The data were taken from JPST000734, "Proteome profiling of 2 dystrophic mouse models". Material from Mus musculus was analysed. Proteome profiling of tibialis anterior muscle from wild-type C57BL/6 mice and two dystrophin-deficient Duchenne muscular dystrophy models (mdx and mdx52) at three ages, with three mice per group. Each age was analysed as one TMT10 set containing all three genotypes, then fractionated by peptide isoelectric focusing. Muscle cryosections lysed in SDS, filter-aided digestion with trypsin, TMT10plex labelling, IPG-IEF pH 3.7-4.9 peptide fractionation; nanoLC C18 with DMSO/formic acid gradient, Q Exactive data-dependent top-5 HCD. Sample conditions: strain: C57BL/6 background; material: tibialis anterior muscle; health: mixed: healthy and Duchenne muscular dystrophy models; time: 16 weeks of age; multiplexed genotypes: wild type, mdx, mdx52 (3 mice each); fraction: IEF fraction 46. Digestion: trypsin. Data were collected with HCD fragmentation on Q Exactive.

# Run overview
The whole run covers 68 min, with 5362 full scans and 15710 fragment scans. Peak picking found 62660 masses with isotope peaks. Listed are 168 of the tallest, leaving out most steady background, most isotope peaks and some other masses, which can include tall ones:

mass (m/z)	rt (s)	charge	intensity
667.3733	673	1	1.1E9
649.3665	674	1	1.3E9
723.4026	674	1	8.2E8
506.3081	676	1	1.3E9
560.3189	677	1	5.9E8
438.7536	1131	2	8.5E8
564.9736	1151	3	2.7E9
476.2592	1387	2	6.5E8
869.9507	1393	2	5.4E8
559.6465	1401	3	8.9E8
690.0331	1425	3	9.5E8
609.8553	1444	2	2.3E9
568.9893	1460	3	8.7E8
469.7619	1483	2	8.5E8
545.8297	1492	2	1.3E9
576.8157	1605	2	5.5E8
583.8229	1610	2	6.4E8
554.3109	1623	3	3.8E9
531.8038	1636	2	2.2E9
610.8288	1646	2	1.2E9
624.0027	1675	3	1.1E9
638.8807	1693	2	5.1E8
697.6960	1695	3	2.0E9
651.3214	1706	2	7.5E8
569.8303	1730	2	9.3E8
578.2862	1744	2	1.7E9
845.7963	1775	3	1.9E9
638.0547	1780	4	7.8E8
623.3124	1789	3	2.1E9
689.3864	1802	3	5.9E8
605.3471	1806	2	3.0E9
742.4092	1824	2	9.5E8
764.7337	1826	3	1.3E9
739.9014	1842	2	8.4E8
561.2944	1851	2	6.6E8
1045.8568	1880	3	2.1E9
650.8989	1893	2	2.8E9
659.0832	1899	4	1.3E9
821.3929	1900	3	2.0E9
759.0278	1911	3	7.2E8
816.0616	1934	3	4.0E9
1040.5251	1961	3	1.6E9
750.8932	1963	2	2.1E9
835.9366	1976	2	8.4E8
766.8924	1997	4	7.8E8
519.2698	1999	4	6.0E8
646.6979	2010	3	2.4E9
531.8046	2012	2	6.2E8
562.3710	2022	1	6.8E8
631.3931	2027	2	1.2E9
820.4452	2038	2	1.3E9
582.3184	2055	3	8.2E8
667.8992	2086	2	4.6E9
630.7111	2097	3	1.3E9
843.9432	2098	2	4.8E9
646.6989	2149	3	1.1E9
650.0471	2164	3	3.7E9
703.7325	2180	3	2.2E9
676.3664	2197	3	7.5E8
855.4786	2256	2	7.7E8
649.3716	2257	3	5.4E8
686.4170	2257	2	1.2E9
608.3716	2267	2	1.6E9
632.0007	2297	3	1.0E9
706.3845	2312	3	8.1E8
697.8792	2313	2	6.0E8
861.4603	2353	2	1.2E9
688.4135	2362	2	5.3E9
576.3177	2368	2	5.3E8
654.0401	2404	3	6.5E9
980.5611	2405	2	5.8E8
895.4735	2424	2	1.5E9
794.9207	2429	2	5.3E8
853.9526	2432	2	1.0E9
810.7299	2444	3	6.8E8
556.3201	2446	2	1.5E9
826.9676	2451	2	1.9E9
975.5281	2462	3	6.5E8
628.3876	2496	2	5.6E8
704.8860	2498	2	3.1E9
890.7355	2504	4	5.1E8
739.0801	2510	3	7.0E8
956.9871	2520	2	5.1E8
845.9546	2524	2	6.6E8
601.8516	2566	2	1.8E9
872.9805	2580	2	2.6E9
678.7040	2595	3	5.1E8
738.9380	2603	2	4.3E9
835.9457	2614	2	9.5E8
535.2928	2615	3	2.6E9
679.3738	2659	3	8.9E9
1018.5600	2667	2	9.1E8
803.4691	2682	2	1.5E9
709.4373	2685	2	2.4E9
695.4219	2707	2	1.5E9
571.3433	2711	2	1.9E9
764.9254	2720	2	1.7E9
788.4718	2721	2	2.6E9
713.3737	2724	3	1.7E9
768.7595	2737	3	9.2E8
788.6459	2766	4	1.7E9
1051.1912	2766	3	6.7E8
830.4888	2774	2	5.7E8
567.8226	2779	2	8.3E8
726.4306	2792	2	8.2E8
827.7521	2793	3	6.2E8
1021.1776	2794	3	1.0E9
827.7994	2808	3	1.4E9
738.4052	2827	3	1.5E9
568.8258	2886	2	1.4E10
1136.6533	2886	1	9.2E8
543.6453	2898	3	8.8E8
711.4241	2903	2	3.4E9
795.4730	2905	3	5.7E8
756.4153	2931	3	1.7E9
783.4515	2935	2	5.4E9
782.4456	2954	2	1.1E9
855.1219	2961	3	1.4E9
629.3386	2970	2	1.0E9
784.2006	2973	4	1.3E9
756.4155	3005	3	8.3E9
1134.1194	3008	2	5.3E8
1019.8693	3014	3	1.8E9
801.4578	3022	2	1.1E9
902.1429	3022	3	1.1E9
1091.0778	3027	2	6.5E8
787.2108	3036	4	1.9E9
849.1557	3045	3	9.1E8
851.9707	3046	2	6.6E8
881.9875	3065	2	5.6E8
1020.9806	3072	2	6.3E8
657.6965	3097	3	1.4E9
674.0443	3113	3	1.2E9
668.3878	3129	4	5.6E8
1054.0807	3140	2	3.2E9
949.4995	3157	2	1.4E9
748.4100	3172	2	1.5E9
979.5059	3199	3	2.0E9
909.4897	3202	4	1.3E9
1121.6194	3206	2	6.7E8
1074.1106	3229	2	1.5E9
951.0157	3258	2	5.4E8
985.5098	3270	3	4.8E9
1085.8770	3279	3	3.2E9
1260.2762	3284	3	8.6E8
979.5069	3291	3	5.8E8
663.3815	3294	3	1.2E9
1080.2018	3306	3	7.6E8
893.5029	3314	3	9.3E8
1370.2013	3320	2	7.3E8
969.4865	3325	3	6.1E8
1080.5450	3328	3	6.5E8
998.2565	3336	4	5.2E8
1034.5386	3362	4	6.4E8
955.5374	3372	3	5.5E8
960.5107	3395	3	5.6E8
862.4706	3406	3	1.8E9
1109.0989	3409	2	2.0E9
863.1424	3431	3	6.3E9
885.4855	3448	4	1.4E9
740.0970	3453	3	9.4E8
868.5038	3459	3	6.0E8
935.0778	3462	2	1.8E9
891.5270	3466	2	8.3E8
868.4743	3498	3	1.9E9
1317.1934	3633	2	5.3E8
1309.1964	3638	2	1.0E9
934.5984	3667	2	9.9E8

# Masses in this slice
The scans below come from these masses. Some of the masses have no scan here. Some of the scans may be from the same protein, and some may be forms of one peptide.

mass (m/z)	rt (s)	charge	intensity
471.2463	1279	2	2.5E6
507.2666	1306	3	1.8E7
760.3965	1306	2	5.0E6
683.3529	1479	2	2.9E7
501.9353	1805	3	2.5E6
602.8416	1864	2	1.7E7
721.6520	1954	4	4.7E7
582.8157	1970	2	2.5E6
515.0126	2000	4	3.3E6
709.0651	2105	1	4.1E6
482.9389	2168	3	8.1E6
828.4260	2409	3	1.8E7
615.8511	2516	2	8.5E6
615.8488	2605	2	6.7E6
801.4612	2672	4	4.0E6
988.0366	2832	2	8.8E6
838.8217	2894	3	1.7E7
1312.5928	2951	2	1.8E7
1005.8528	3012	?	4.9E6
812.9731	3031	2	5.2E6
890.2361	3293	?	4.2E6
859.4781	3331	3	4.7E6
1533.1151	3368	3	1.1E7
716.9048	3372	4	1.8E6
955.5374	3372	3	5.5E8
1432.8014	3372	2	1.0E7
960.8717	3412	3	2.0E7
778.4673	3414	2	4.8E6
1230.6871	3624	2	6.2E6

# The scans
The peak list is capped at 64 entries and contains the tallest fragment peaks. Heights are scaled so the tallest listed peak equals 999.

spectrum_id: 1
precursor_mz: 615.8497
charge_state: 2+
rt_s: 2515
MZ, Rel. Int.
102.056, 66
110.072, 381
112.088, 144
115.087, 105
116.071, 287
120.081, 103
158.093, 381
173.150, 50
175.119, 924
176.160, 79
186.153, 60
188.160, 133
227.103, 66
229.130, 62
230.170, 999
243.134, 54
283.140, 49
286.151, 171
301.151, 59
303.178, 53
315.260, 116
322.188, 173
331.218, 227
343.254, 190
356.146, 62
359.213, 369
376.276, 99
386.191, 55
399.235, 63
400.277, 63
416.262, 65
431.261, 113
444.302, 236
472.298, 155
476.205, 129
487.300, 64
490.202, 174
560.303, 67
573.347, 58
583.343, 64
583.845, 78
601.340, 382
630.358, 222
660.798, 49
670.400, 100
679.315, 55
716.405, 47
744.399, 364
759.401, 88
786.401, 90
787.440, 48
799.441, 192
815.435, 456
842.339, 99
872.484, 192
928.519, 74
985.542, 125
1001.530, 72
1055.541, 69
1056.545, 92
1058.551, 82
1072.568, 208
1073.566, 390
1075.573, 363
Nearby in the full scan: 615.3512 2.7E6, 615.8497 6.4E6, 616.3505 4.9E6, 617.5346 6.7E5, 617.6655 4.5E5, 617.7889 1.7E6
Labelled peaks: 102.056 immonium E; 112.088 immonium R-NH3; 158.093 y1-NH3+; 175.119 y1+; 229.130 y2-NH3+; 230.170 whole tag; 243.134 int(LE); 286.151 y3-NH3+; 303.178 y3+; 331.218 a1+; 359.213 b1+; 386.191 int(LEE(+14.02)); 399.235 y4-NH3+; 416.262 y4+; 444.302 a2+; 472.298 b2+; 487.300 y5+; 573.347 a3+; 601.340 b3+; 630.358 y6+; 716.405 a4+; 744.399 b4+; 759.401 y7+; 787.440 a5+; 815.435 b5+; 872.484 y8+; 928.519 b6+; 985.542 b7+
Potential peptides: {"(+229.16)-ELEE(+14.02)ALGAR": "90%"}

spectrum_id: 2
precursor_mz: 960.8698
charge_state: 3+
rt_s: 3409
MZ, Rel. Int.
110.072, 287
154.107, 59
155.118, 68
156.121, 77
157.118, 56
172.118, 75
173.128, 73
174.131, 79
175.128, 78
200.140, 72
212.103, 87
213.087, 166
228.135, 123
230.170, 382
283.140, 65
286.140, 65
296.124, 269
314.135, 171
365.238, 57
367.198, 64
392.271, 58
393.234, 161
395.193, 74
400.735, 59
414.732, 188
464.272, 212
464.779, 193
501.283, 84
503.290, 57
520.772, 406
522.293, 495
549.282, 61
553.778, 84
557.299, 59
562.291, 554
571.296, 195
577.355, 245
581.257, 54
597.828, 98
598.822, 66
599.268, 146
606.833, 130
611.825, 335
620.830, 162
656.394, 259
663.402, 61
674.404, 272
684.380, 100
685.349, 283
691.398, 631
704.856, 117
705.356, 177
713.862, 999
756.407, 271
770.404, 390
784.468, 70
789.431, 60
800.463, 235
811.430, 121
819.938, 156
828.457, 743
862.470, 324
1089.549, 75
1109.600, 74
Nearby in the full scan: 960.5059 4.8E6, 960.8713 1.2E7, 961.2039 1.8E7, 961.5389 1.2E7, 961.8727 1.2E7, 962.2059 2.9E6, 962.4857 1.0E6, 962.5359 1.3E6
Labelled peaks: 110.072 immonium H; 200.140 int(LN-CO); 213.087 int(PD); 228.135 int(LN); 230.170 whole tag; 286.140 int(VEG); 296.124 int(PDT-H2O); 314.135 int(PDT); 365.238 a1+; 393.234 b1+; 414.732 b5++; 464.272 b2+; 520.772 b7++; 562.291 b8-H2O++; 571.296 b8++; 577.355 b3+; 599.268 int(PDTVEG); 611.825 b9-H2O++; 620.830 b9++; 656.394 y4-H2O+; 663.402 a4+; 674.404 y4+; 685.349 b10++; 691.398 b4+; 704.856 b11-H2O++; 705.356 b11-NH3++; 713.862 b11++; 770.404 b12++; 789.431 y5+; 800.463 a5+; 811.430 b5-NH3+; 819.938 b13++; 828.457 b5+
Potential peptides: {"(+229.16)-YALNHPDTVEGLVLINIDP(+15.99)NAK(+229.16)": "75%"}

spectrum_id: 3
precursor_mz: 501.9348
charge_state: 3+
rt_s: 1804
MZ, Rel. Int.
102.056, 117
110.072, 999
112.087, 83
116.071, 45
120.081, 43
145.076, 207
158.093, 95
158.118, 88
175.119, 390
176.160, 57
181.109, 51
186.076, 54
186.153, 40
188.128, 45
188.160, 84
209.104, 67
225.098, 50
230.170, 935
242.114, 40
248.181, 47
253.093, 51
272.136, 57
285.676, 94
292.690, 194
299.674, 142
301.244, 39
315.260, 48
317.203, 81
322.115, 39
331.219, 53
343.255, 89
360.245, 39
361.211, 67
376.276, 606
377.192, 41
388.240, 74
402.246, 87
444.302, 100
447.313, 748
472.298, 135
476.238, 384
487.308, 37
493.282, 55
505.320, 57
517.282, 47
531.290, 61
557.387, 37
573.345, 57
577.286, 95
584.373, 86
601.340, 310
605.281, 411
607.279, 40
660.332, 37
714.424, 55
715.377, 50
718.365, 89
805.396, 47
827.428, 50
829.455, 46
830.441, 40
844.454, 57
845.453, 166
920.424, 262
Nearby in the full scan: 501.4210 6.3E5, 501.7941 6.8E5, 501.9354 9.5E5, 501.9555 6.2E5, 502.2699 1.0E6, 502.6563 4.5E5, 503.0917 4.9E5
Labelled peaks: 102.056 immonium E; 110.072 immonium H; 181.109 int(HA-CO); 209.104 int(HA); 225.098 int(DH-CO); 230.170 whole tag; 253.093 int(DH); 292.690 y3++; 361.211 b1+; 376.276 y1+; 447.313 y2+; 476.238 b2+; 577.286 a3+; 584.373 y3+; 605.281 b3+; 718.365 b4+; 805.396 b5+; 920.424 b6+
Potential peptides: {"(+229.16)-MDEISDHAK(+229.16)": "99%"}

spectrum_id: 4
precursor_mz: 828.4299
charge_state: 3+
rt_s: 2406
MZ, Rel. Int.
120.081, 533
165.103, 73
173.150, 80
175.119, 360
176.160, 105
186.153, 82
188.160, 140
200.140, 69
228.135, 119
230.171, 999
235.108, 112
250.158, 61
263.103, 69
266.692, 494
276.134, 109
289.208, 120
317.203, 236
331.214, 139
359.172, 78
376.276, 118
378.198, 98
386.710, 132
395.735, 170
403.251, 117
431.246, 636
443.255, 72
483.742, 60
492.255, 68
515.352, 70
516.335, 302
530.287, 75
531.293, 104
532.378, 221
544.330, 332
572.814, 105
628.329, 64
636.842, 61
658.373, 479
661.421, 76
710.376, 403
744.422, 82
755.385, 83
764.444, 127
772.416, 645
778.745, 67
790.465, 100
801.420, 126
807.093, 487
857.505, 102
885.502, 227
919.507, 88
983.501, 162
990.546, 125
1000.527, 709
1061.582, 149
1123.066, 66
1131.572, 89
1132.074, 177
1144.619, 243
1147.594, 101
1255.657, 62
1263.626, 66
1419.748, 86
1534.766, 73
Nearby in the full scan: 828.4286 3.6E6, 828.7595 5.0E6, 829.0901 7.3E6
Labelled peaks: 120.081 immonium F; 175.119 y1+; 200.140 int(NL-CO); 228.135 int(NL); 230.171 whole tag; 235.108 int(DF-CO); 263.103 int(DF); 266.692 y2++; 276.134 int(FQ); 289.208 a1+; 317.203 b1+; 331.214 y3++; 395.735 y4++; 403.251 a2+; 431.246 b2+; 515.352 y2-NH3+; 516.335 a3+; 531.293 y7++; 532.378 y2+; 544.330 b3+; 658.373 b4+; 661.421 y3+; 744.422 a5+; 755.385 b5-NH3+; 772.416 b5+; 790.465 y4+; 807.093 precursor-CH4SO+++; 857.505 a6+; 885.502 b6+; 919.507 y5+; 983.501 b7-NH3+; 990.546 y6+; 1000.527 b7+; 1061.582 y7+; 1144.619 y8-CH4SO+; 1147.594 b8+; 1419.748 y10-CH4SO+; 1534.766 y11-CH4SO+
Potential peptides: {"(+229.16)-SNLNNIDFQM(+15.99)AAEEEK(+229.16)R": "99%"}

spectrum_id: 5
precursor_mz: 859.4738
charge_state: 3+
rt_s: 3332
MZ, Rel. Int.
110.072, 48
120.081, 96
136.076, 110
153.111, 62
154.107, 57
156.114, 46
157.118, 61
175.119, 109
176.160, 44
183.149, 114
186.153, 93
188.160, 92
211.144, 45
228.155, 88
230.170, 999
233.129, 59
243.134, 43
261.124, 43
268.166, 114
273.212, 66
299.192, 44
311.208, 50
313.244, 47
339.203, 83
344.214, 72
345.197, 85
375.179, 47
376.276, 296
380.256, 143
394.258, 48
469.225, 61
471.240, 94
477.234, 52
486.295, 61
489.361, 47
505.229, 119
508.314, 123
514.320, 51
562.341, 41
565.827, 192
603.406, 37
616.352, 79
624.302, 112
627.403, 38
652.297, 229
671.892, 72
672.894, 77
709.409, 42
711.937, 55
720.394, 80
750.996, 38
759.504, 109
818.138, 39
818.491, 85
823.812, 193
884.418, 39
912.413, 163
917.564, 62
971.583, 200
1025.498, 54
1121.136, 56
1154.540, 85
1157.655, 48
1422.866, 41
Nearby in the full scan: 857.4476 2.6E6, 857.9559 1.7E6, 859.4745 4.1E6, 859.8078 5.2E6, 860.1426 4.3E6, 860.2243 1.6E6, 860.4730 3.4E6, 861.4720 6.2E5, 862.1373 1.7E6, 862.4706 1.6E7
Labelled peaks: 120.081 immonium F; 136.076 immonium Y; 175.119 y1+; 230.170 whole tag; 268.166 int(PLG); 339.203 int(PLGA); 345.197 b1+; 380.256 y4++; 477.234 a2+; 486.295 y6++; 505.229 b2+; 624.302 a3+; 652.297 b3+; 711.937 y11++; 759.504 y4+; 884.418 a5+; 912.413 b5+; 971.583 y6+; 1025.498 b6+; 1154.540 b7+; 1422.866 y11+
Potential peptides: {"(+229.16)-DC(+57.02)FPYLEPLGAIPDVQK(+229.16)R": "99%"}

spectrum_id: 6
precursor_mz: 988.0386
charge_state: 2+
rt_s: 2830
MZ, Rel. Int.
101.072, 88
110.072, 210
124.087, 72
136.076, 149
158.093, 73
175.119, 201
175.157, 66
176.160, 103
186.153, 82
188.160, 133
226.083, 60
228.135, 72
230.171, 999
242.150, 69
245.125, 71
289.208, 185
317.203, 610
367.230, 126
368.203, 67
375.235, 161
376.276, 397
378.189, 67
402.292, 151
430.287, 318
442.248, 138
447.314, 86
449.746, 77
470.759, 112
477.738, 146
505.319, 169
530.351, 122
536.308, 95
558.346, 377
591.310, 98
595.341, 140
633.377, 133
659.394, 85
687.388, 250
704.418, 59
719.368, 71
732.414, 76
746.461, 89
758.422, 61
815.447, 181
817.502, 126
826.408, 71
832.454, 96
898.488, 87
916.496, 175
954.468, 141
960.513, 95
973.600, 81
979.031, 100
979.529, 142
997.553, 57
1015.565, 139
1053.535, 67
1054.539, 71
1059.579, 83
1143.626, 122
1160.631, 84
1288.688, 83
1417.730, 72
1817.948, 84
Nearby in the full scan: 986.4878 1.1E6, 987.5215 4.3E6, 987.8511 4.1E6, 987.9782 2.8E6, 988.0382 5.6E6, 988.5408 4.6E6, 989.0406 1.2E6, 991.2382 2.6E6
Labelled peaks: 101.072 immonium Q; 158.093 y1-NH3+; 175.119 y1+; 228.135 int(VQ); 230.171 whole tag; 242.150 int(LQ); 245.125 y2-NH3+; 289.208 a1+; 317.203 b1+; 375.235 y3+; 402.292 a2+; 430.287 b2+; 530.351 a3+; 558.346 b3+; 591.310 y5+; 659.394 a4+; 687.388 b4+; 719.368 y6+; 815.447 b5+; 832.454 y7+; 898.488 b6-H2O+; 916.496 b6+; 960.513 y8+; 979.031 precursor-H2O++; 979.529 precursor-NH3++; 997.553 b7-H2O+; 1015.565 b7+; 1059.579 y9+; 1143.626 b8+; 1160.631 y10+; 1288.688 y11+; 1417.730 y12+
Potential peptides: {"(+229.16)-SLQEQTVQLQSELSR": "99%"}

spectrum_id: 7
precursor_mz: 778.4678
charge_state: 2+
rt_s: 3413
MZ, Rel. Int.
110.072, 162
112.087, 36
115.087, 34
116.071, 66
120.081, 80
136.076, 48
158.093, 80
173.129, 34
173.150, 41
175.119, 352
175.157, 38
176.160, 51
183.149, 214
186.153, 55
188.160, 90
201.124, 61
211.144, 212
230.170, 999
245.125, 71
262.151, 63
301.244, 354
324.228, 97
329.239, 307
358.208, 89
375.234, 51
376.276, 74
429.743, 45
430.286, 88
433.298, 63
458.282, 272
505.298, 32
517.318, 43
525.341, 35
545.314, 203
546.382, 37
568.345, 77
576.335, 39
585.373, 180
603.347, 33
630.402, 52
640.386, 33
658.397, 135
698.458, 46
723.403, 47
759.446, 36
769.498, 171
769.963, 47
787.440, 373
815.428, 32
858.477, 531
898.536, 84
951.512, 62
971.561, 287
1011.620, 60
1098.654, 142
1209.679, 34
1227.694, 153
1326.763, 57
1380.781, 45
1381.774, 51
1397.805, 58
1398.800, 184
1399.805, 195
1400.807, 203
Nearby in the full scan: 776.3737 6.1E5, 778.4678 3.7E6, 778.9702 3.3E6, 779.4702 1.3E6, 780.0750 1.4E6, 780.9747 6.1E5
Labelled peaks: 112.087 immonium R-NH3; 158.093 y1-NH3+; 173.129 int(SL-CO); 175.119 y1+; 183.149 int(LP-CO); 201.124 int(SL); 211.144 int(LP); 230.170 whole tag; 245.125 y2-NH3+; 262.151 y2+; 301.244 a1+; 324.228 int(LPI); 329.239 b1+; 358.208 y3-NH3+; 375.234 y3+; 430.286 a2+; 458.282 b2+; 517.318 a3+; 545.314 b3+; 568.345 y5-NH3+; 585.373 y5+; 630.402 a4+; 640.386 b4-H2O+; 658.397 b4+; 698.458 y6+; 759.446 a5+; 769.498 y7+; 787.440 b5+; 858.477 b6+; 898.536 y8+; 971.561 b7+; 1011.620 y9+; 1098.654 y10+; 1209.679 y11-H2O+; 1227.694 y11+
Potential peptides: {"(+229.16)-VESLEALPILSR": "99%"}

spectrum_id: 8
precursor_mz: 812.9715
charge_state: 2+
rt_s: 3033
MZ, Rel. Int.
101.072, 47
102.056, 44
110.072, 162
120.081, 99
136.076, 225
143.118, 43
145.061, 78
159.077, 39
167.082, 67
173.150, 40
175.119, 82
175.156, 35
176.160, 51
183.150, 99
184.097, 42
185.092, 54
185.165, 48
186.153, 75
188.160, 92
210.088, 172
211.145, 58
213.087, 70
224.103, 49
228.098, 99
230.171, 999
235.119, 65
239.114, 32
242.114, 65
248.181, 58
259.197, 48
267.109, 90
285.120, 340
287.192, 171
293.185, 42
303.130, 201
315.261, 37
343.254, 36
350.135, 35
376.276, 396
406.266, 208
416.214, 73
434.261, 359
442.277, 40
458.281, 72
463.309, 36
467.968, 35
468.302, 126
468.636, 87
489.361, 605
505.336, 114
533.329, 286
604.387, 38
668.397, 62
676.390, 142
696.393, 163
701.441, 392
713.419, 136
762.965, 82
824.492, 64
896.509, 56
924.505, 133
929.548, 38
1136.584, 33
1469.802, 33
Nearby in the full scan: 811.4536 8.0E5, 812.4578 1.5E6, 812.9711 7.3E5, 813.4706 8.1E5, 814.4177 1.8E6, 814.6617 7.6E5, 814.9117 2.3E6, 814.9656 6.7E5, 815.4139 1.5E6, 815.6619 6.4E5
Labelled peaks: 120.081 immonium F; 136.076 immonium Y; 185.092 int(PD-CO); 213.087 int(PD); 230.171 whole tag; 259.197 a1+; 287.192 b1+; 376.276 y1+; 406.266 a2+; 434.261 b2+; 489.361 y2+; 505.336 a3+; 533.329 b3+; 604.387 y3+; 668.397 a4+; 696.393 b4+; 701.441 y4+; 896.509 a5+; 924.505 b5+; 929.548 y5+; 1136.584 b7+
Potential peptides: {"(+229.16)-GFVYK(+100.02)PDLK(+229.16)": "90%"}

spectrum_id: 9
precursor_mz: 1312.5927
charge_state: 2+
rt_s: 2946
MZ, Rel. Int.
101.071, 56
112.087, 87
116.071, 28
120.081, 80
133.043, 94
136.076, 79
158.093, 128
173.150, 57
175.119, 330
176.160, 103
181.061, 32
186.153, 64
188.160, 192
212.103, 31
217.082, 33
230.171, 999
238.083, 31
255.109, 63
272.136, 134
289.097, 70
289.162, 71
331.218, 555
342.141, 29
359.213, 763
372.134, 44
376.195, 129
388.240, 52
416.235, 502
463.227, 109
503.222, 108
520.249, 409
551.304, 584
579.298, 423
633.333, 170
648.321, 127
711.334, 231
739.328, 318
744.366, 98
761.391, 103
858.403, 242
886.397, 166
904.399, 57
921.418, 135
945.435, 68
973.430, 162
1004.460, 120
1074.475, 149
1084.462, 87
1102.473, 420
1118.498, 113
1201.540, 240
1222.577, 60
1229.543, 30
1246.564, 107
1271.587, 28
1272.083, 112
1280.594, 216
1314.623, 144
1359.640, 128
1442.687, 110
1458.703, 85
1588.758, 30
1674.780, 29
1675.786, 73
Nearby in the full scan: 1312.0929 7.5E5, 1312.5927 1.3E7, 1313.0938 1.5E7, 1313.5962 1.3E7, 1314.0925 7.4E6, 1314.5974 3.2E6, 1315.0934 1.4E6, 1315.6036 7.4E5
Labelled peaks: 101.071 immonium Q; 112.087 immonium R-NH3; 120.081 immonium F; 133.043 immonium C(cam); 136.076 immonium Y; 158.093 y1-NH3+; 175.119 y1+; 217.082 int(SE); 230.171 whole tag; 272.136 y2-NH3+; 289.097 int(C(+57.02)Q); 289.162 y2+; 331.218 a1+; 359.213 b1+; 376.195 y3+; 388.240 a2+; 416.235 b2+; 463.227 y4+; 503.222 y5-NH3+; 520.249 y5+; 551.304 a3+; 579.298 b3+; 633.333 y6+; 711.334 a4+; 739.328 b4+; 744.366 y7-NH3+; 761.391 y7+; 858.403 a5+; 886.397 b5+; 904.399 y8-NH3+; 921.418 y8+; 945.435 a6+; 973.430 b6+; 1004.460 y9-CH4SO+; 1074.475 a7+; 1084.462 b7-H2O+; 1102.473 b7+; 1118.498 y10-CH4SO+; 1201.540 b8+; 1246.564 y11-CH4SO+; 1280.594 precursor-CH4SO++; 1314.623 b9+; 1359.640 y12-CH4SO+; 1442.687 b10+; 1674.780 y15-CH4SO+
Potential peptides: {"(+229.16)-EGYC(+57.02)FSEVLQNM(+15.99)C(+57.02)QIGSSNR": "99%"}

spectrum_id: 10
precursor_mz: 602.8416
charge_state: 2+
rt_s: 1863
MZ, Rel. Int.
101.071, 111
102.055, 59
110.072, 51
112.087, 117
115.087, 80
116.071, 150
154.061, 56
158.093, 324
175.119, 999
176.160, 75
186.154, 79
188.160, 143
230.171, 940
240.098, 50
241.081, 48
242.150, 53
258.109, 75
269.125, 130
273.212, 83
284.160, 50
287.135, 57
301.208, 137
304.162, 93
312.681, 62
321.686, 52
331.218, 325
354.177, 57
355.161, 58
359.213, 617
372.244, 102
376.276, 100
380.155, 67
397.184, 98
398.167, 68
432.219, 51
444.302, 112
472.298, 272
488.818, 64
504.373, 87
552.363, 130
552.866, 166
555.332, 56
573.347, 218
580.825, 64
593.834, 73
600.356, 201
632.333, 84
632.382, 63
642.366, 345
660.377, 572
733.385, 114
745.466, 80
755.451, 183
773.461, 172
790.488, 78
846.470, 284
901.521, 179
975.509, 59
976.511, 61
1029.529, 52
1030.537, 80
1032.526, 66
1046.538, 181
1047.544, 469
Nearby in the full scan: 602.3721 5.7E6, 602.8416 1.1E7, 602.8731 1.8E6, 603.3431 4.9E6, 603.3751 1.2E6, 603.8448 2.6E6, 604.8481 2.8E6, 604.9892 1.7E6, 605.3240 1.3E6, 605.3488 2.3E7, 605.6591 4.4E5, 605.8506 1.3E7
Labelled peaks: 101.071 immonium Q; 102.055 immonium E; 112.087 immonium R-NH3; 158.093 y1-NH3+; 175.119 y1+; 230.171 whole tag; 240.098 int(QE-H2O); 242.150 int(LQ); 258.109 int(QE); 287.135 y2-NH3+; 304.162 y2+; 331.218 a1+; 359.213 b1+; 432.219 y3+; 444.302 a2+; 472.298 b2+; 555.332 b3-H2O+; 573.347 b3+; 593.834 precursor-H2O++; 632.333 y5+; 632.382 a4+; 642.366 b4-H2O+; 660.377 b4+; 733.385 y6+; 745.466 a5+; 755.451 b5-H2O+; 773.461 b5+; 846.470 y7+; 901.521 b6+
Potential peptides: {"(+229.16)-EITSLQER": "99%"}

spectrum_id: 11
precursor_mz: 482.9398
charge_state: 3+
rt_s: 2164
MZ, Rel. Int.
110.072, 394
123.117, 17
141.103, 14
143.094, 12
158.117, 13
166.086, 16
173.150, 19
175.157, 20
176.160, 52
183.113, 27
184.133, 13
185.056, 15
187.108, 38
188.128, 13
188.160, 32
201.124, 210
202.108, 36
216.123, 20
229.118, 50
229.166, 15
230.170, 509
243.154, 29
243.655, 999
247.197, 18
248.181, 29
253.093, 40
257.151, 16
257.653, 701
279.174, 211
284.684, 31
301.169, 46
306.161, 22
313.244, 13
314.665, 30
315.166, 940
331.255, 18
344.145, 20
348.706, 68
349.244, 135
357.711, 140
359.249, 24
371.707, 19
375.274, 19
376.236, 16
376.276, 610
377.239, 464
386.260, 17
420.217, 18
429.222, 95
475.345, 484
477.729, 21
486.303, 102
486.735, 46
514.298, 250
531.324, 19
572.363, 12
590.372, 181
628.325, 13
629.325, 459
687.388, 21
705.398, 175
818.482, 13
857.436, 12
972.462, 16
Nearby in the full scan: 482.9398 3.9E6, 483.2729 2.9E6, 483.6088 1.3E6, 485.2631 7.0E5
Labelled peaks: 110.072 immonium H; 201.124 int(DI-CO); 229.118 int(DI); 230.170 whole tag; 253.093 int(HD); 257.653 b2++; 306.161 b3-H2O++; 315.166 b3++; 344.145 int(DID); 349.244 a1+; 359.249 y1-NH3+; 371.707 b4++; 376.276 y1+; 377.239 b1+; 420.217 b5-H2O++; 429.222 b5++; 475.345 y2+; 477.729 b6-H2O++; 486.303 a2+; 486.735 b6++; 514.298 b2+; 572.363 y3-H2O+; 590.372 y3+; 629.325 b3+; 687.388 y4-H2O+; 705.398 y4+; 818.482 y5+; 857.436 b5+; 972.462 b6+
Potential peptides: {"(+229.16)-FHDIDDVK(+229.16)": "99%"}

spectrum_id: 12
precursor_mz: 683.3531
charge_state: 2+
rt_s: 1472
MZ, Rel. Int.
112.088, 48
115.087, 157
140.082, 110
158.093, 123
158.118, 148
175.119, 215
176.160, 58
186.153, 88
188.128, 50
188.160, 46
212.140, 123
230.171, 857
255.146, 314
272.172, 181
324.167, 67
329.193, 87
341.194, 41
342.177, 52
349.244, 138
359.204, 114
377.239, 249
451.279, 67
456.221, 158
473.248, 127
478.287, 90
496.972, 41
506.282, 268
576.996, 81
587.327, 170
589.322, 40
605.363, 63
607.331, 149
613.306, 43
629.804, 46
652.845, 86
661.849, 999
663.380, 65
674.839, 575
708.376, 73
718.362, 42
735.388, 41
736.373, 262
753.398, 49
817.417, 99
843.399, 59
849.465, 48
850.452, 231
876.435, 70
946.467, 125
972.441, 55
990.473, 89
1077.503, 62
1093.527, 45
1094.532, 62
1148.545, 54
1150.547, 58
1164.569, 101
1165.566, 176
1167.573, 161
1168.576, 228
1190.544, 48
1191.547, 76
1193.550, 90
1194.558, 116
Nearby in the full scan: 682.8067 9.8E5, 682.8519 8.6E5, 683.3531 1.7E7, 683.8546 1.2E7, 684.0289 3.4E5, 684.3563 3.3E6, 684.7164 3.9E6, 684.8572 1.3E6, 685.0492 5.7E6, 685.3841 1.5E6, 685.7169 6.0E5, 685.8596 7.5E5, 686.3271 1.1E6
Labelled peaks: 112.088 immonium R-NH3; 158.093 y1-NH3+; 175.119 y1+; 230.171 whole tag; 255.146 y2-NH3+; 272.172 y2+; 341.194 y3-H2O+; 342.177 y3-NH3+; 349.244 a1+; 359.204 y3+; 377.239 b1+; 456.221 y4-H2O+; 478.287 a2+; 506.282 b2+; 589.322 b3-H2O+; 607.331 b3+; 613.306 y5-NH3+; 674.839 precursor-NH3++; 708.376 a4+; 718.362 b4-H2O+; 736.373 b4+; 843.399 y7-NH3+; 972.441 y8-NH3+; 990.473 b6-NH3+; 1077.503 b7-NH3+; 1094.532 b7+
Potential peptides: {"(+229.16)-FETERN(+0.98)SPR": "85%", "(+229.16)-FETER(+0.98)NSPR": "5%"}
The peaks do not settle the modification site.

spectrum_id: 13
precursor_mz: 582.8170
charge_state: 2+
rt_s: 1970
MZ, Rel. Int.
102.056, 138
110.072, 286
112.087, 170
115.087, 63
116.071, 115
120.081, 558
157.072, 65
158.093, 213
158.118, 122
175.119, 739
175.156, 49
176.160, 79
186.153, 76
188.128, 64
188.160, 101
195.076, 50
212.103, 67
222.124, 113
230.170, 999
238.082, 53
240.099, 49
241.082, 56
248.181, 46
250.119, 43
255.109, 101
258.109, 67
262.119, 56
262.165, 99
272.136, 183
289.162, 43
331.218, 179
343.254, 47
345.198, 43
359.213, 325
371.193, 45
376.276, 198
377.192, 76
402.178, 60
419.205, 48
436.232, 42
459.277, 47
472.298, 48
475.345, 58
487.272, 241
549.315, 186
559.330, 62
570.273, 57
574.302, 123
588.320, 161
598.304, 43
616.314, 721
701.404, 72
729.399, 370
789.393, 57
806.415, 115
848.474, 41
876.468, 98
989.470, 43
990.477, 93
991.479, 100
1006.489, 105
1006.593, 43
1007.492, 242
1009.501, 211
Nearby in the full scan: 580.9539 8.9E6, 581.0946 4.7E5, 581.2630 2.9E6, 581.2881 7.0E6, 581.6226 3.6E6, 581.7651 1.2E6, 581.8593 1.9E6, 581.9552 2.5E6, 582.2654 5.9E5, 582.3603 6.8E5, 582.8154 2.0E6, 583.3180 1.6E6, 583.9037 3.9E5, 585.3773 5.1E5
Labelled peaks: 102.056 immonium E; 112.087 immonium R-NH3; 120.081 immonium F; 158.093 y1-NH3+; 175.119 y1+; 230.170 whole tag; 240.099 int(QE-H2O); 258.109 int(QE); 262.119 int(FN); 272.136 y2-NH3+; 289.162 y2+; 331.218 a1+; 359.213 b1+; 371.193 int(QEL); 419.205 y3-NH3+; 436.232 y3+; 459.277 a2+; 487.272 b2+; 549.315 y4+; 574.302 precursor-NH3++; 588.320 a3+; 598.304 b3-H2O+; 616.314 b3+; 701.404 a4+; 729.399 b4+; 789.393 y6-NH3+; 806.415 y6+; 848.474 a5+; 876.468 b5+
Potential peptides: {"(+229.16)-EQELFNR": "99%"}

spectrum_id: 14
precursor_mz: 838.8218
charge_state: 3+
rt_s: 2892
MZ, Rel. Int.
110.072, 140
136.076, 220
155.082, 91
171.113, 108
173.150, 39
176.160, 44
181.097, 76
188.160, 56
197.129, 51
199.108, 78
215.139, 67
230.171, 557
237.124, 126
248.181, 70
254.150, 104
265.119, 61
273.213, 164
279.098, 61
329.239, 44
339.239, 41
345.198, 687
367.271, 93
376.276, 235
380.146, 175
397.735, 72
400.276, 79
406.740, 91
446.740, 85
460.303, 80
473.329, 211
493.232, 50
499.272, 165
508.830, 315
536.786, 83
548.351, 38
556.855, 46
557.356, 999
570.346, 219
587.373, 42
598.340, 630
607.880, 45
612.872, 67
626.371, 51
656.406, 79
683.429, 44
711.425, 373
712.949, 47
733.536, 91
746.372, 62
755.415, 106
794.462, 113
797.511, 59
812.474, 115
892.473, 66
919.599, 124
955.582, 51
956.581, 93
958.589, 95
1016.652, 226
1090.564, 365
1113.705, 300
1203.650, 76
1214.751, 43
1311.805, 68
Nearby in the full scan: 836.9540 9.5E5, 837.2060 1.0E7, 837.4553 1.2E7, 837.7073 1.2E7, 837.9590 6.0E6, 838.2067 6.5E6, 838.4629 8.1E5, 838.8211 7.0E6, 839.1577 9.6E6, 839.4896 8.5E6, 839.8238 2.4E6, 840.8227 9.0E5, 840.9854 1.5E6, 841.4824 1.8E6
Labelled peaks: 136.076 immonium Y; 155.082 int(PG); 171.113 int(PT-CO); 181.097 int(PT-H2O); 197.129 int(IT-H2O); 199.108 int(PT); 215.139 int(IT); 230.171 whole tag; 237.124 int(TY-CO); 254.150 int(PGV); 265.119 int(TY); 279.098 int(YD); 345.198 b1+; 367.271 y2++; 376.276 y1+; 380.146 int(TYD); 460.303 y4++; 493.232 int(ITYD); 499.272 b3+; 508.830 y5++; 548.351 y6-H2O++; 557.356 y6++; 570.346 a4+; 598.340 b4+; 607.880 y7++; 656.406 y8++; 683.429 a5+; 711.425 b5+; 712.949 y9++; 733.536 y2+; 794.462 b6-H2O+; 812.474 b6+; 919.599 y4+; 1016.652 y5+; 1090.564 b8+; 1113.705 y6+; 1203.650 b9+; 1214.751 y7+; 1311.805 y8+
Potential peptides: {"(+229.16)-DPGVITYDLPTPPGEK(+229.16)K(+229.16)": "99%"}

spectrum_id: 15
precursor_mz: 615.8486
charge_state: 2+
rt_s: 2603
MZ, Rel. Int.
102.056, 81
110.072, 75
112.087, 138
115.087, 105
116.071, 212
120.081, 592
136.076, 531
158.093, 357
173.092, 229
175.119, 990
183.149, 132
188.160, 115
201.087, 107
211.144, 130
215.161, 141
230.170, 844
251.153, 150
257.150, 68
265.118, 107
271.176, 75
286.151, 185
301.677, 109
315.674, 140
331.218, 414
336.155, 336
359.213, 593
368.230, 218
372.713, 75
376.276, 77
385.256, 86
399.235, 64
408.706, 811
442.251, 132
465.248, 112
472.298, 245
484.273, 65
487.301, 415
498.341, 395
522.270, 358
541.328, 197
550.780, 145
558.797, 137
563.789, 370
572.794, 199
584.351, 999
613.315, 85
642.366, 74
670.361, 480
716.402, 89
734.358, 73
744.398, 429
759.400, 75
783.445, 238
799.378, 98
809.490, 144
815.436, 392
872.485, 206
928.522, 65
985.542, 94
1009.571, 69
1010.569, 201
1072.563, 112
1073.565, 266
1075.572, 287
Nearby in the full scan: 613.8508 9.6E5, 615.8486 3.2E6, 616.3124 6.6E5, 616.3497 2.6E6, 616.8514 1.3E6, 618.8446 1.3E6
Labelled peaks: 102.056 immonium E; 112.087 immonium R-NH3; 158.093 y1-NH3+; 175.119 y1+; 230.170 whole tag; 286.151 y3-NH3+; 331.218 a1+; 359.213 b1+; 399.235 y4-NH3+; 472.298 b2+; 487.301 y5+; 716.402 a4+; 744.398 b4+; 759.400 y7+; 815.436 b5+; 872.485 y8+; 928.522 b6+; 985.542 b7+
Potential peptides: {"(+229.16)-ELE(+14.02)EALGAR": "45%", "(+229.16)-ELEE(+14.02)ALGAR": "40%"}
The peaks do not settle the modification site.

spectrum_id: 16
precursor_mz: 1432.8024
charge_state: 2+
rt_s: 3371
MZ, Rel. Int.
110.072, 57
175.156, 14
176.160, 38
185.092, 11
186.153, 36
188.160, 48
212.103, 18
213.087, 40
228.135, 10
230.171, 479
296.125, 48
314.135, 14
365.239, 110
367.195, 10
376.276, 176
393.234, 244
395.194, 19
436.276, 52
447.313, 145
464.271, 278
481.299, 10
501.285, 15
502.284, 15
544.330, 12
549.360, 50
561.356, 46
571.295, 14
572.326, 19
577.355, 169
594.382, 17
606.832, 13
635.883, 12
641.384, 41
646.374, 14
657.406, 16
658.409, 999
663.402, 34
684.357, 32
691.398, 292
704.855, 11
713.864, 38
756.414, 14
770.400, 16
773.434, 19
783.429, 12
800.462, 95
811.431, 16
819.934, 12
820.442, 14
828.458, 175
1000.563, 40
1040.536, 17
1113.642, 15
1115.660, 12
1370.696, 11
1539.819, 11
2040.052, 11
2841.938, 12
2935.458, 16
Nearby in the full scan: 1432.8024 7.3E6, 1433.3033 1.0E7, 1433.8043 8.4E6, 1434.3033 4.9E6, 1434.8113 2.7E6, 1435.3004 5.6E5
Labelled peaks: 110.072 immonium H; 185.092 int(PD-CO); 212.103 int(PN); 213.087 int(PD); 228.135 int(LN); 230.171 whole tag; 296.125 int(PDT-H2O); 314.135 int(PDT); 365.239 a1+; 376.276 y1+; 393.234 b1+; 436.276 a2+; 447.313 y2+; 464.271 b2+; 544.330 y3-NH3+; 549.360 a3+; 561.356 y3+; 577.355 b3+; 641.384 y4-NH3+; 658.409 y4+; 663.402 a4+; 691.398 b4+; 704.855 b11-H2O++; 713.864 b11++; 756.414 y5-NH3+; 770.400 b12++; 773.434 y5+; 800.462 a5+; 811.431 b5-NH3+; 819.934 b13++; 820.442 b13++ 13C; 828.458 b5+; 1000.563 y7+; 1040.536 b7+; 1113.642 y8+
Potential peptides: {"(+229.16)-YALNHPDTVEGLVLINIDPNAK(+229.16)": "99%"}

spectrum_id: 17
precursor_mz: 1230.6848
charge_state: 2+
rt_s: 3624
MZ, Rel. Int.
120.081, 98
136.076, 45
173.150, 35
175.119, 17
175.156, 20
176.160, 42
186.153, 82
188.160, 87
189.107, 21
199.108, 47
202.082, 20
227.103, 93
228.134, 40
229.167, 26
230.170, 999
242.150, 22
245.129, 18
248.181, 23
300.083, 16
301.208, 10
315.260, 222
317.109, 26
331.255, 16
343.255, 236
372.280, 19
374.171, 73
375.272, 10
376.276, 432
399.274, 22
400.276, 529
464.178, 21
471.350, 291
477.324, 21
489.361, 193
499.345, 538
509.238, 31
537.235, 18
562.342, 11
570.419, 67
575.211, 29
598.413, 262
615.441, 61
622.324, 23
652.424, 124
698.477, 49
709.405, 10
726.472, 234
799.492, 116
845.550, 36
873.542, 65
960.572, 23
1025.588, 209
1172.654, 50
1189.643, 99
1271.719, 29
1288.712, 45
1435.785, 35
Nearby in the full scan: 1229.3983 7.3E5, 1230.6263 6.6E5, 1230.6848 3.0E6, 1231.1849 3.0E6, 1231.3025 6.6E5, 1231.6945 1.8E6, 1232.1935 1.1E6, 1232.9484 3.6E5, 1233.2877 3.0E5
Labelled peaks: 120.081 immonium F; 136.076 immonium Y; 199.108 int(PE-CO); 202.082 int(SN); 227.103 int(PE); 228.134 int(VQ); 230.170 whole tag; 245.129 int(FP); 315.260 a1+; 317.109 int(SND); 343.255 b1+; 372.280 a2+; 374.171 int(FPE); 376.276 y1+; 400.276 b2+; 464.178 int(FSND); 471.350 a3+; 489.361 y2+; 499.345 b3+; 537.235 int(PEFY); 570.419 a4+; 598.413 b4+; 652.424 y3+; 698.477 a5+; 726.472 b5+; 799.492 y4+; 845.550 a6+; 873.542 b6+; 960.572 b7+; 1025.588 y6+; 1172.654 y7+; 1189.643 b9+; 1271.719 y8+; 1288.712 b10+; 1435.785 b11+
Potential peptides: {"(+229.16)-IGVVQFSNDVFPEFYLK(+229.16)": "99%"}

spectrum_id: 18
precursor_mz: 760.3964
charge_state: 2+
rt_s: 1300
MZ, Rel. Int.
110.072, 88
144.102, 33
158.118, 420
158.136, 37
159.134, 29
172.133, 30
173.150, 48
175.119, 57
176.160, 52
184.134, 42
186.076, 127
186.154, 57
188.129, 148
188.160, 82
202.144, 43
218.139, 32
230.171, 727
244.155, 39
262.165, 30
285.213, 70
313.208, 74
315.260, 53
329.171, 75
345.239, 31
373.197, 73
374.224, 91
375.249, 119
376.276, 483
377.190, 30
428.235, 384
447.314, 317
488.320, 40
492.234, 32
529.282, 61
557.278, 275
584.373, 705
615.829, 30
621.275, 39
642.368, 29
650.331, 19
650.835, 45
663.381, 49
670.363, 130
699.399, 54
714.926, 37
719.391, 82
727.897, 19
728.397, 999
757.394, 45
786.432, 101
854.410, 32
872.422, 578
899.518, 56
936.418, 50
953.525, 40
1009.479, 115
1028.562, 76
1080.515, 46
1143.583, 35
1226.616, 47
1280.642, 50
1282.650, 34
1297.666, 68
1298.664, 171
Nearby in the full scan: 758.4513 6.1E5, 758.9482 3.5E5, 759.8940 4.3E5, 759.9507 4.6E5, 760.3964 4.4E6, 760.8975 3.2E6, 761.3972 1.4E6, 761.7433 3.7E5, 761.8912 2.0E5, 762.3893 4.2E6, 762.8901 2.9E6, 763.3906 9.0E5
Against scan 3, this peptide measures about 16.00 Da heavier. The peaks in common include scan 3's y1+, y2+ and y3+. Moved by the same mass: scan 3's b2+ to 492.234, b3+ to 621.275, b6+ to 936.418.
Labelled peaks: 110.072 immonium H; 230.171 whole tag; 376.276 y1+; 428.235 b2-CH4SO+; 447.314 y2+; 492.234 b2+; 557.278 b3-CH4SO+; 584.373 y3+; 621.275 b3+; 670.363 b4-CH4SO+; 699.399 y4+; 728.397 precursor-CH4SO++; 757.394 b5-CH4SO+; 786.432 y5+; 872.422 b6-CH4SO+; 899.518 y6+; 936.418 b6+; 1009.479 b7-CH4SO+; 1028.562 y7+; 1080.515 b8-CH4SO+; 1143.583 y8+
Potential peptides: {"(+229.16)-M(+15.99)DEISDHAK(+229.16)": "99%"}

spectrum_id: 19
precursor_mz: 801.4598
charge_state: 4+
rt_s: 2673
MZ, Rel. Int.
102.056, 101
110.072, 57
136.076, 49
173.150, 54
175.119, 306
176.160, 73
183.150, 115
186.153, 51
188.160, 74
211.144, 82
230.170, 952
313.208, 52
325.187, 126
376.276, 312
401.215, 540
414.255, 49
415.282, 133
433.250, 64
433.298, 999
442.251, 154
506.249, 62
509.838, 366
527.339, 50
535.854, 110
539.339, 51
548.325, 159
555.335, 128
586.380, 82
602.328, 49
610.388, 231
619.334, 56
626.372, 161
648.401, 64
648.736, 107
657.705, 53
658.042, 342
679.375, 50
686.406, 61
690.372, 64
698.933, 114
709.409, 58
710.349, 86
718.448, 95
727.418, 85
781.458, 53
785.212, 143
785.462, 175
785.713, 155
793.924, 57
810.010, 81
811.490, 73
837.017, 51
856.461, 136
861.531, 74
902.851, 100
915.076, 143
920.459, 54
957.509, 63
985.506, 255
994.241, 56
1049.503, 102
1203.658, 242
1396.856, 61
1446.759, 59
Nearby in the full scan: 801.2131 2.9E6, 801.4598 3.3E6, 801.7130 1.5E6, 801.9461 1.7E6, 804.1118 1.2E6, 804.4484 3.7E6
Labelled peaks: 102.056 immonium E; 230.170 whole tag; 376.276 y1+; 433.298 y2+; 442.251 b2-CH4SO+; 506.249 b2+; 509.838 y5++; 548.325 y3+; 555.335 b3-CH4SO+; 586.380 int(DIK(+229.16)); 610.388 y10+++; 619.334 b3+; 626.372 b4-CH4SO+; 648.736 y11+++; 690.372 b4+; 727.418 b5-CH4SO+; 785.462 precursor-CH4SO++++; 785.713 precursor-CH4SO++++ 13C; 810.010 y8++; 811.490 int(PIK(+229.16)QD); 856.461 b6-CH4SO+; 915.076 y10++; 920.459 b6+; 985.506 b7-CH4SO+; 1049.503 b7+
Potential peptides: {"(+229.16)-M(+15.99)EIATEEPLN(+0.98)PIK(+229.16)QDIK(+229.16)N(+0.98)GK(+229.16)": "65%", "(+229.16)-M(+15.99)EIATEEPLNPIK(+229.16)QDIK(+229.16)N(+0.98)GK(+229.16) picked at isotope +1": "30%"}
Either deamidation, or the instrument picked a heavier isotope.

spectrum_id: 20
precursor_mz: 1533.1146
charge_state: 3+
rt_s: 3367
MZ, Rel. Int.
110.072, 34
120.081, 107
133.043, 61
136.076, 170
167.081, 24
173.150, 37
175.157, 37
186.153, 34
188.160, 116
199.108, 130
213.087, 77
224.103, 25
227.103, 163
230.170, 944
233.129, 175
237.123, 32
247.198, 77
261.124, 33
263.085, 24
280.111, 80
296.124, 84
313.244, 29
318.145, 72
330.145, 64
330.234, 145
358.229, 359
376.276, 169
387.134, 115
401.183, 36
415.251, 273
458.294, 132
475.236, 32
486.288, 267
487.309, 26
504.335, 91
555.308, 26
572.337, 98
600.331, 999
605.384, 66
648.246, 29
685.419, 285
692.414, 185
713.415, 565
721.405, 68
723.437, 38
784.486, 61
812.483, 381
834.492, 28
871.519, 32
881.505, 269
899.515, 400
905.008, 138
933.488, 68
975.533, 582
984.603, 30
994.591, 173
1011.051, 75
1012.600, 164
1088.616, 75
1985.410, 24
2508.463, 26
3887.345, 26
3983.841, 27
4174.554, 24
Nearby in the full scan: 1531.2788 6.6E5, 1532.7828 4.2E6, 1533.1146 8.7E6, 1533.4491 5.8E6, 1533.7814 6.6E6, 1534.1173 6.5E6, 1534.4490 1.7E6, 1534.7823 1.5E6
Labelled peaks: 120.081 immonium F; 133.043 immonium C(cam); 136.076 immonium Y; 199.108 int(PE-CO); 213.087 int(PD); 227.103 int(PE); 230.170 whole tag; 233.129 int(PY-CO); 261.124 int(PY); 318.145 int(PYG); 330.234 a1+; 358.229 b1+; 376.276 y1+; 387.134 int(PEC(+57.02)); 415.251 b2+; 458.294 a3+; 486.288 b3+; 487.309 y2-NH3+; 504.335 y2+; 572.337 a4+; 600.331 b4+; 605.384 y3+; 648.246 int(PEC(+57.02)FN); 685.419 a5+; 692.414 y4+; 713.415 b5+; 721.405 int(YAEK(+229.16)); 723.437 y9++; 784.486 a6+; 812.483 b6+; 871.519 a7+; 881.505 b7-H2O+; 899.515 b7+; 905.008 y12++; 933.488 int(PDYAEK(+229.16)); 975.533 y7+; 984.603 a8+; 994.591 b8-H2O+; 1011.051 y14++; 1012.600 b8+; 1088.616 y8+
Potential peptides: {"(+229.16)-QGANIVSLPEC(+57.02)FNSPYGTTYFPDYAEK(+229.16)IPGESTQK(+229.16) picked at isotope +1": "95%", "(+229.16)-QGANIVSLPEC(+57.02)FN(+0.98)SPYGTTYFPDYAEK(+229.16)IPGESTQK(+229.16)": "5%"}
Either deamidation, or the instrument picked a heavier isotope.

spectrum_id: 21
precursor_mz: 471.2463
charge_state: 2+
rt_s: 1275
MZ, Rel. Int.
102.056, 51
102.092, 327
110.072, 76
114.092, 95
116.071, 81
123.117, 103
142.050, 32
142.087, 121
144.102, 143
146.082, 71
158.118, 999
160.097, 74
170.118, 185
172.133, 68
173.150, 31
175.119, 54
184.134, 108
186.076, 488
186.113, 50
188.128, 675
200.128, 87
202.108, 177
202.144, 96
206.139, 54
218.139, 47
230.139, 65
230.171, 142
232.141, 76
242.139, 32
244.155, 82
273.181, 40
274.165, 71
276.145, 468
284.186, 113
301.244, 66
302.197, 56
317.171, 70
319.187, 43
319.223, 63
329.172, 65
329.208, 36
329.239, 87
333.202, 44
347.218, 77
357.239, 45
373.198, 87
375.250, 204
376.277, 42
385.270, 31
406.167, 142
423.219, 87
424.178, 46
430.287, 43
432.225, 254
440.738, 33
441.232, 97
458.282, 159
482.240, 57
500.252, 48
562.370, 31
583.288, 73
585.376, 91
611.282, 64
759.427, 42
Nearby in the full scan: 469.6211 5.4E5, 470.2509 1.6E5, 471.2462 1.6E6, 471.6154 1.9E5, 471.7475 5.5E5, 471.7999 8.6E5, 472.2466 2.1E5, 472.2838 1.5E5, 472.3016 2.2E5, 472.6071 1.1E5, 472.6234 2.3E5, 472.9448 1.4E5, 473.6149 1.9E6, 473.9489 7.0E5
Labelled peaks: no ion series assigned
Potential peptides: no peptide assigned

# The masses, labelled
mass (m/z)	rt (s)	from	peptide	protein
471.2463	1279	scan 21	not assigned	-
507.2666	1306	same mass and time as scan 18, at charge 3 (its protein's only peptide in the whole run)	(+229.16)-M(+15.99)DEISDHAK(+229.16)	Eif5 (rests on one peptide)
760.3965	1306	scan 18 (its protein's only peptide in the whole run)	(+229.16)-M(+15.99)DEISDHAK(+229.16)	Eif5 (rests on one peptide)
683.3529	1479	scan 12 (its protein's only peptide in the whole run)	(+229.16)-FETERN(+0.98)SPR (site uncertain)	Ldb3 (rests on one peptide)
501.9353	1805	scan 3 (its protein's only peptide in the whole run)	(+229.16)-MDEISDHAK(+229.16)	Eif5 (rests on one peptide)
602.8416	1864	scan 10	(+229.16)-EITSLQER	Tpr
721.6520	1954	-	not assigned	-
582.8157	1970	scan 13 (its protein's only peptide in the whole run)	(+229.16)-EQELFNR	Rtf1 (rests on one peptide)
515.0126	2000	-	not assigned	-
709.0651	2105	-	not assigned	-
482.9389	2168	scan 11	(+229.16)-FHDIDDVK(+229.16)	Ppa2
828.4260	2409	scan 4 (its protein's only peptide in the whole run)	(+229.16)-SNLNNIDFQM(+15.99)AAEEEK(+229.16)R	Adsl (rests on one peptide)
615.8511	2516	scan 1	(+229.16)-ELEE(+14.02)ALGAR	Synm
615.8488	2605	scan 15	(+229.16)-ELE(+14.02)EALGAR (site uncertain)	Synm
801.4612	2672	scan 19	(+229.16)-M(+15.99)EIATEEPLN(+0.98)PIK(+229.16)QDIK(+229.16)N(+0.98)GK(+229.16) (uncertain)	Ppa2
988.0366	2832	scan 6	(+229.16)-SLQEQTVQLQSELSR	Tpr
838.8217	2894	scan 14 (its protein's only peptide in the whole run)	(+229.16)-DPGVITYDLPTPPGEK(+229.16)K(+229.16)	Vars1 (rests on one peptide)
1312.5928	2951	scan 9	(+229.16)-EGYC(+57.02)FSEVLQNM(+15.99)C(+57.02)QIGSSNR	Fbn1
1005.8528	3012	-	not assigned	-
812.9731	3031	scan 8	(+229.16)-GFVYK(+100.02)PDLK(+229.16)	Fbn1
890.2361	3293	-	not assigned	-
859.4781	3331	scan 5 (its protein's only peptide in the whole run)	(+229.16)-DC(+57.02)FPYLEPLGAIPDVQK(+229.16)R	Plcl1 (rests on one peptide)
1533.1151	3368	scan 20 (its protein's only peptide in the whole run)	(+229.16)-QGANIVSLPEC(+57.02)FNSPYGTTYFPDYAEK(+229.16)IPGESTQK(+229.16) picked at isotope +1	Nit2 (rests on one peptide)
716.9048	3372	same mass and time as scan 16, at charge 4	(+229.16)-YALNHPDTVEGLVLINIDPNAK(+229.16)	Ndrg2
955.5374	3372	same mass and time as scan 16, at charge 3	(+229.16)-YALNHPDTVEGLVLINIDPNAK(+229.16)	Ndrg2
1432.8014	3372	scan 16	(+229.16)-YALNHPDTVEGLVLINIDPNAK(+229.16)	Ndrg2
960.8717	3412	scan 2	(+229.16)-YALNHPDTVEGLVLINIDP(+15.99)NAK(+229.16) (uncertain)	Ndrg2, if the peptide is right
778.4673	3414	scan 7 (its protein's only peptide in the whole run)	(+229.16)-VESLEALPILSR	Camsap1 (rests on one peptide)
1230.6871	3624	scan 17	(+229.16)-IGVVQFSNDVFPEFYLK(+229.16)	Col6a3

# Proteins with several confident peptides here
- Scans 6 and 10: 2 peptides of Nucleoprotein TPR (Tpr, F6ZDS4). These scans cover residues 812-819 and 1587-1601 of its 2431 residues.
- Scans 8 and 9: 2 peptides of Fibrillin-1 (Fbn1, Q61554). These scans cover residues 797-805 and 2338-2357 of its 2873 residues.
- Scans 11 and 19: 2 peptides of Inorganic pyrophosphatase 2, mitochondrial (Ppa2, Q91VM9). These scans cover residues 101-120 and 212-219 of its 330 residues.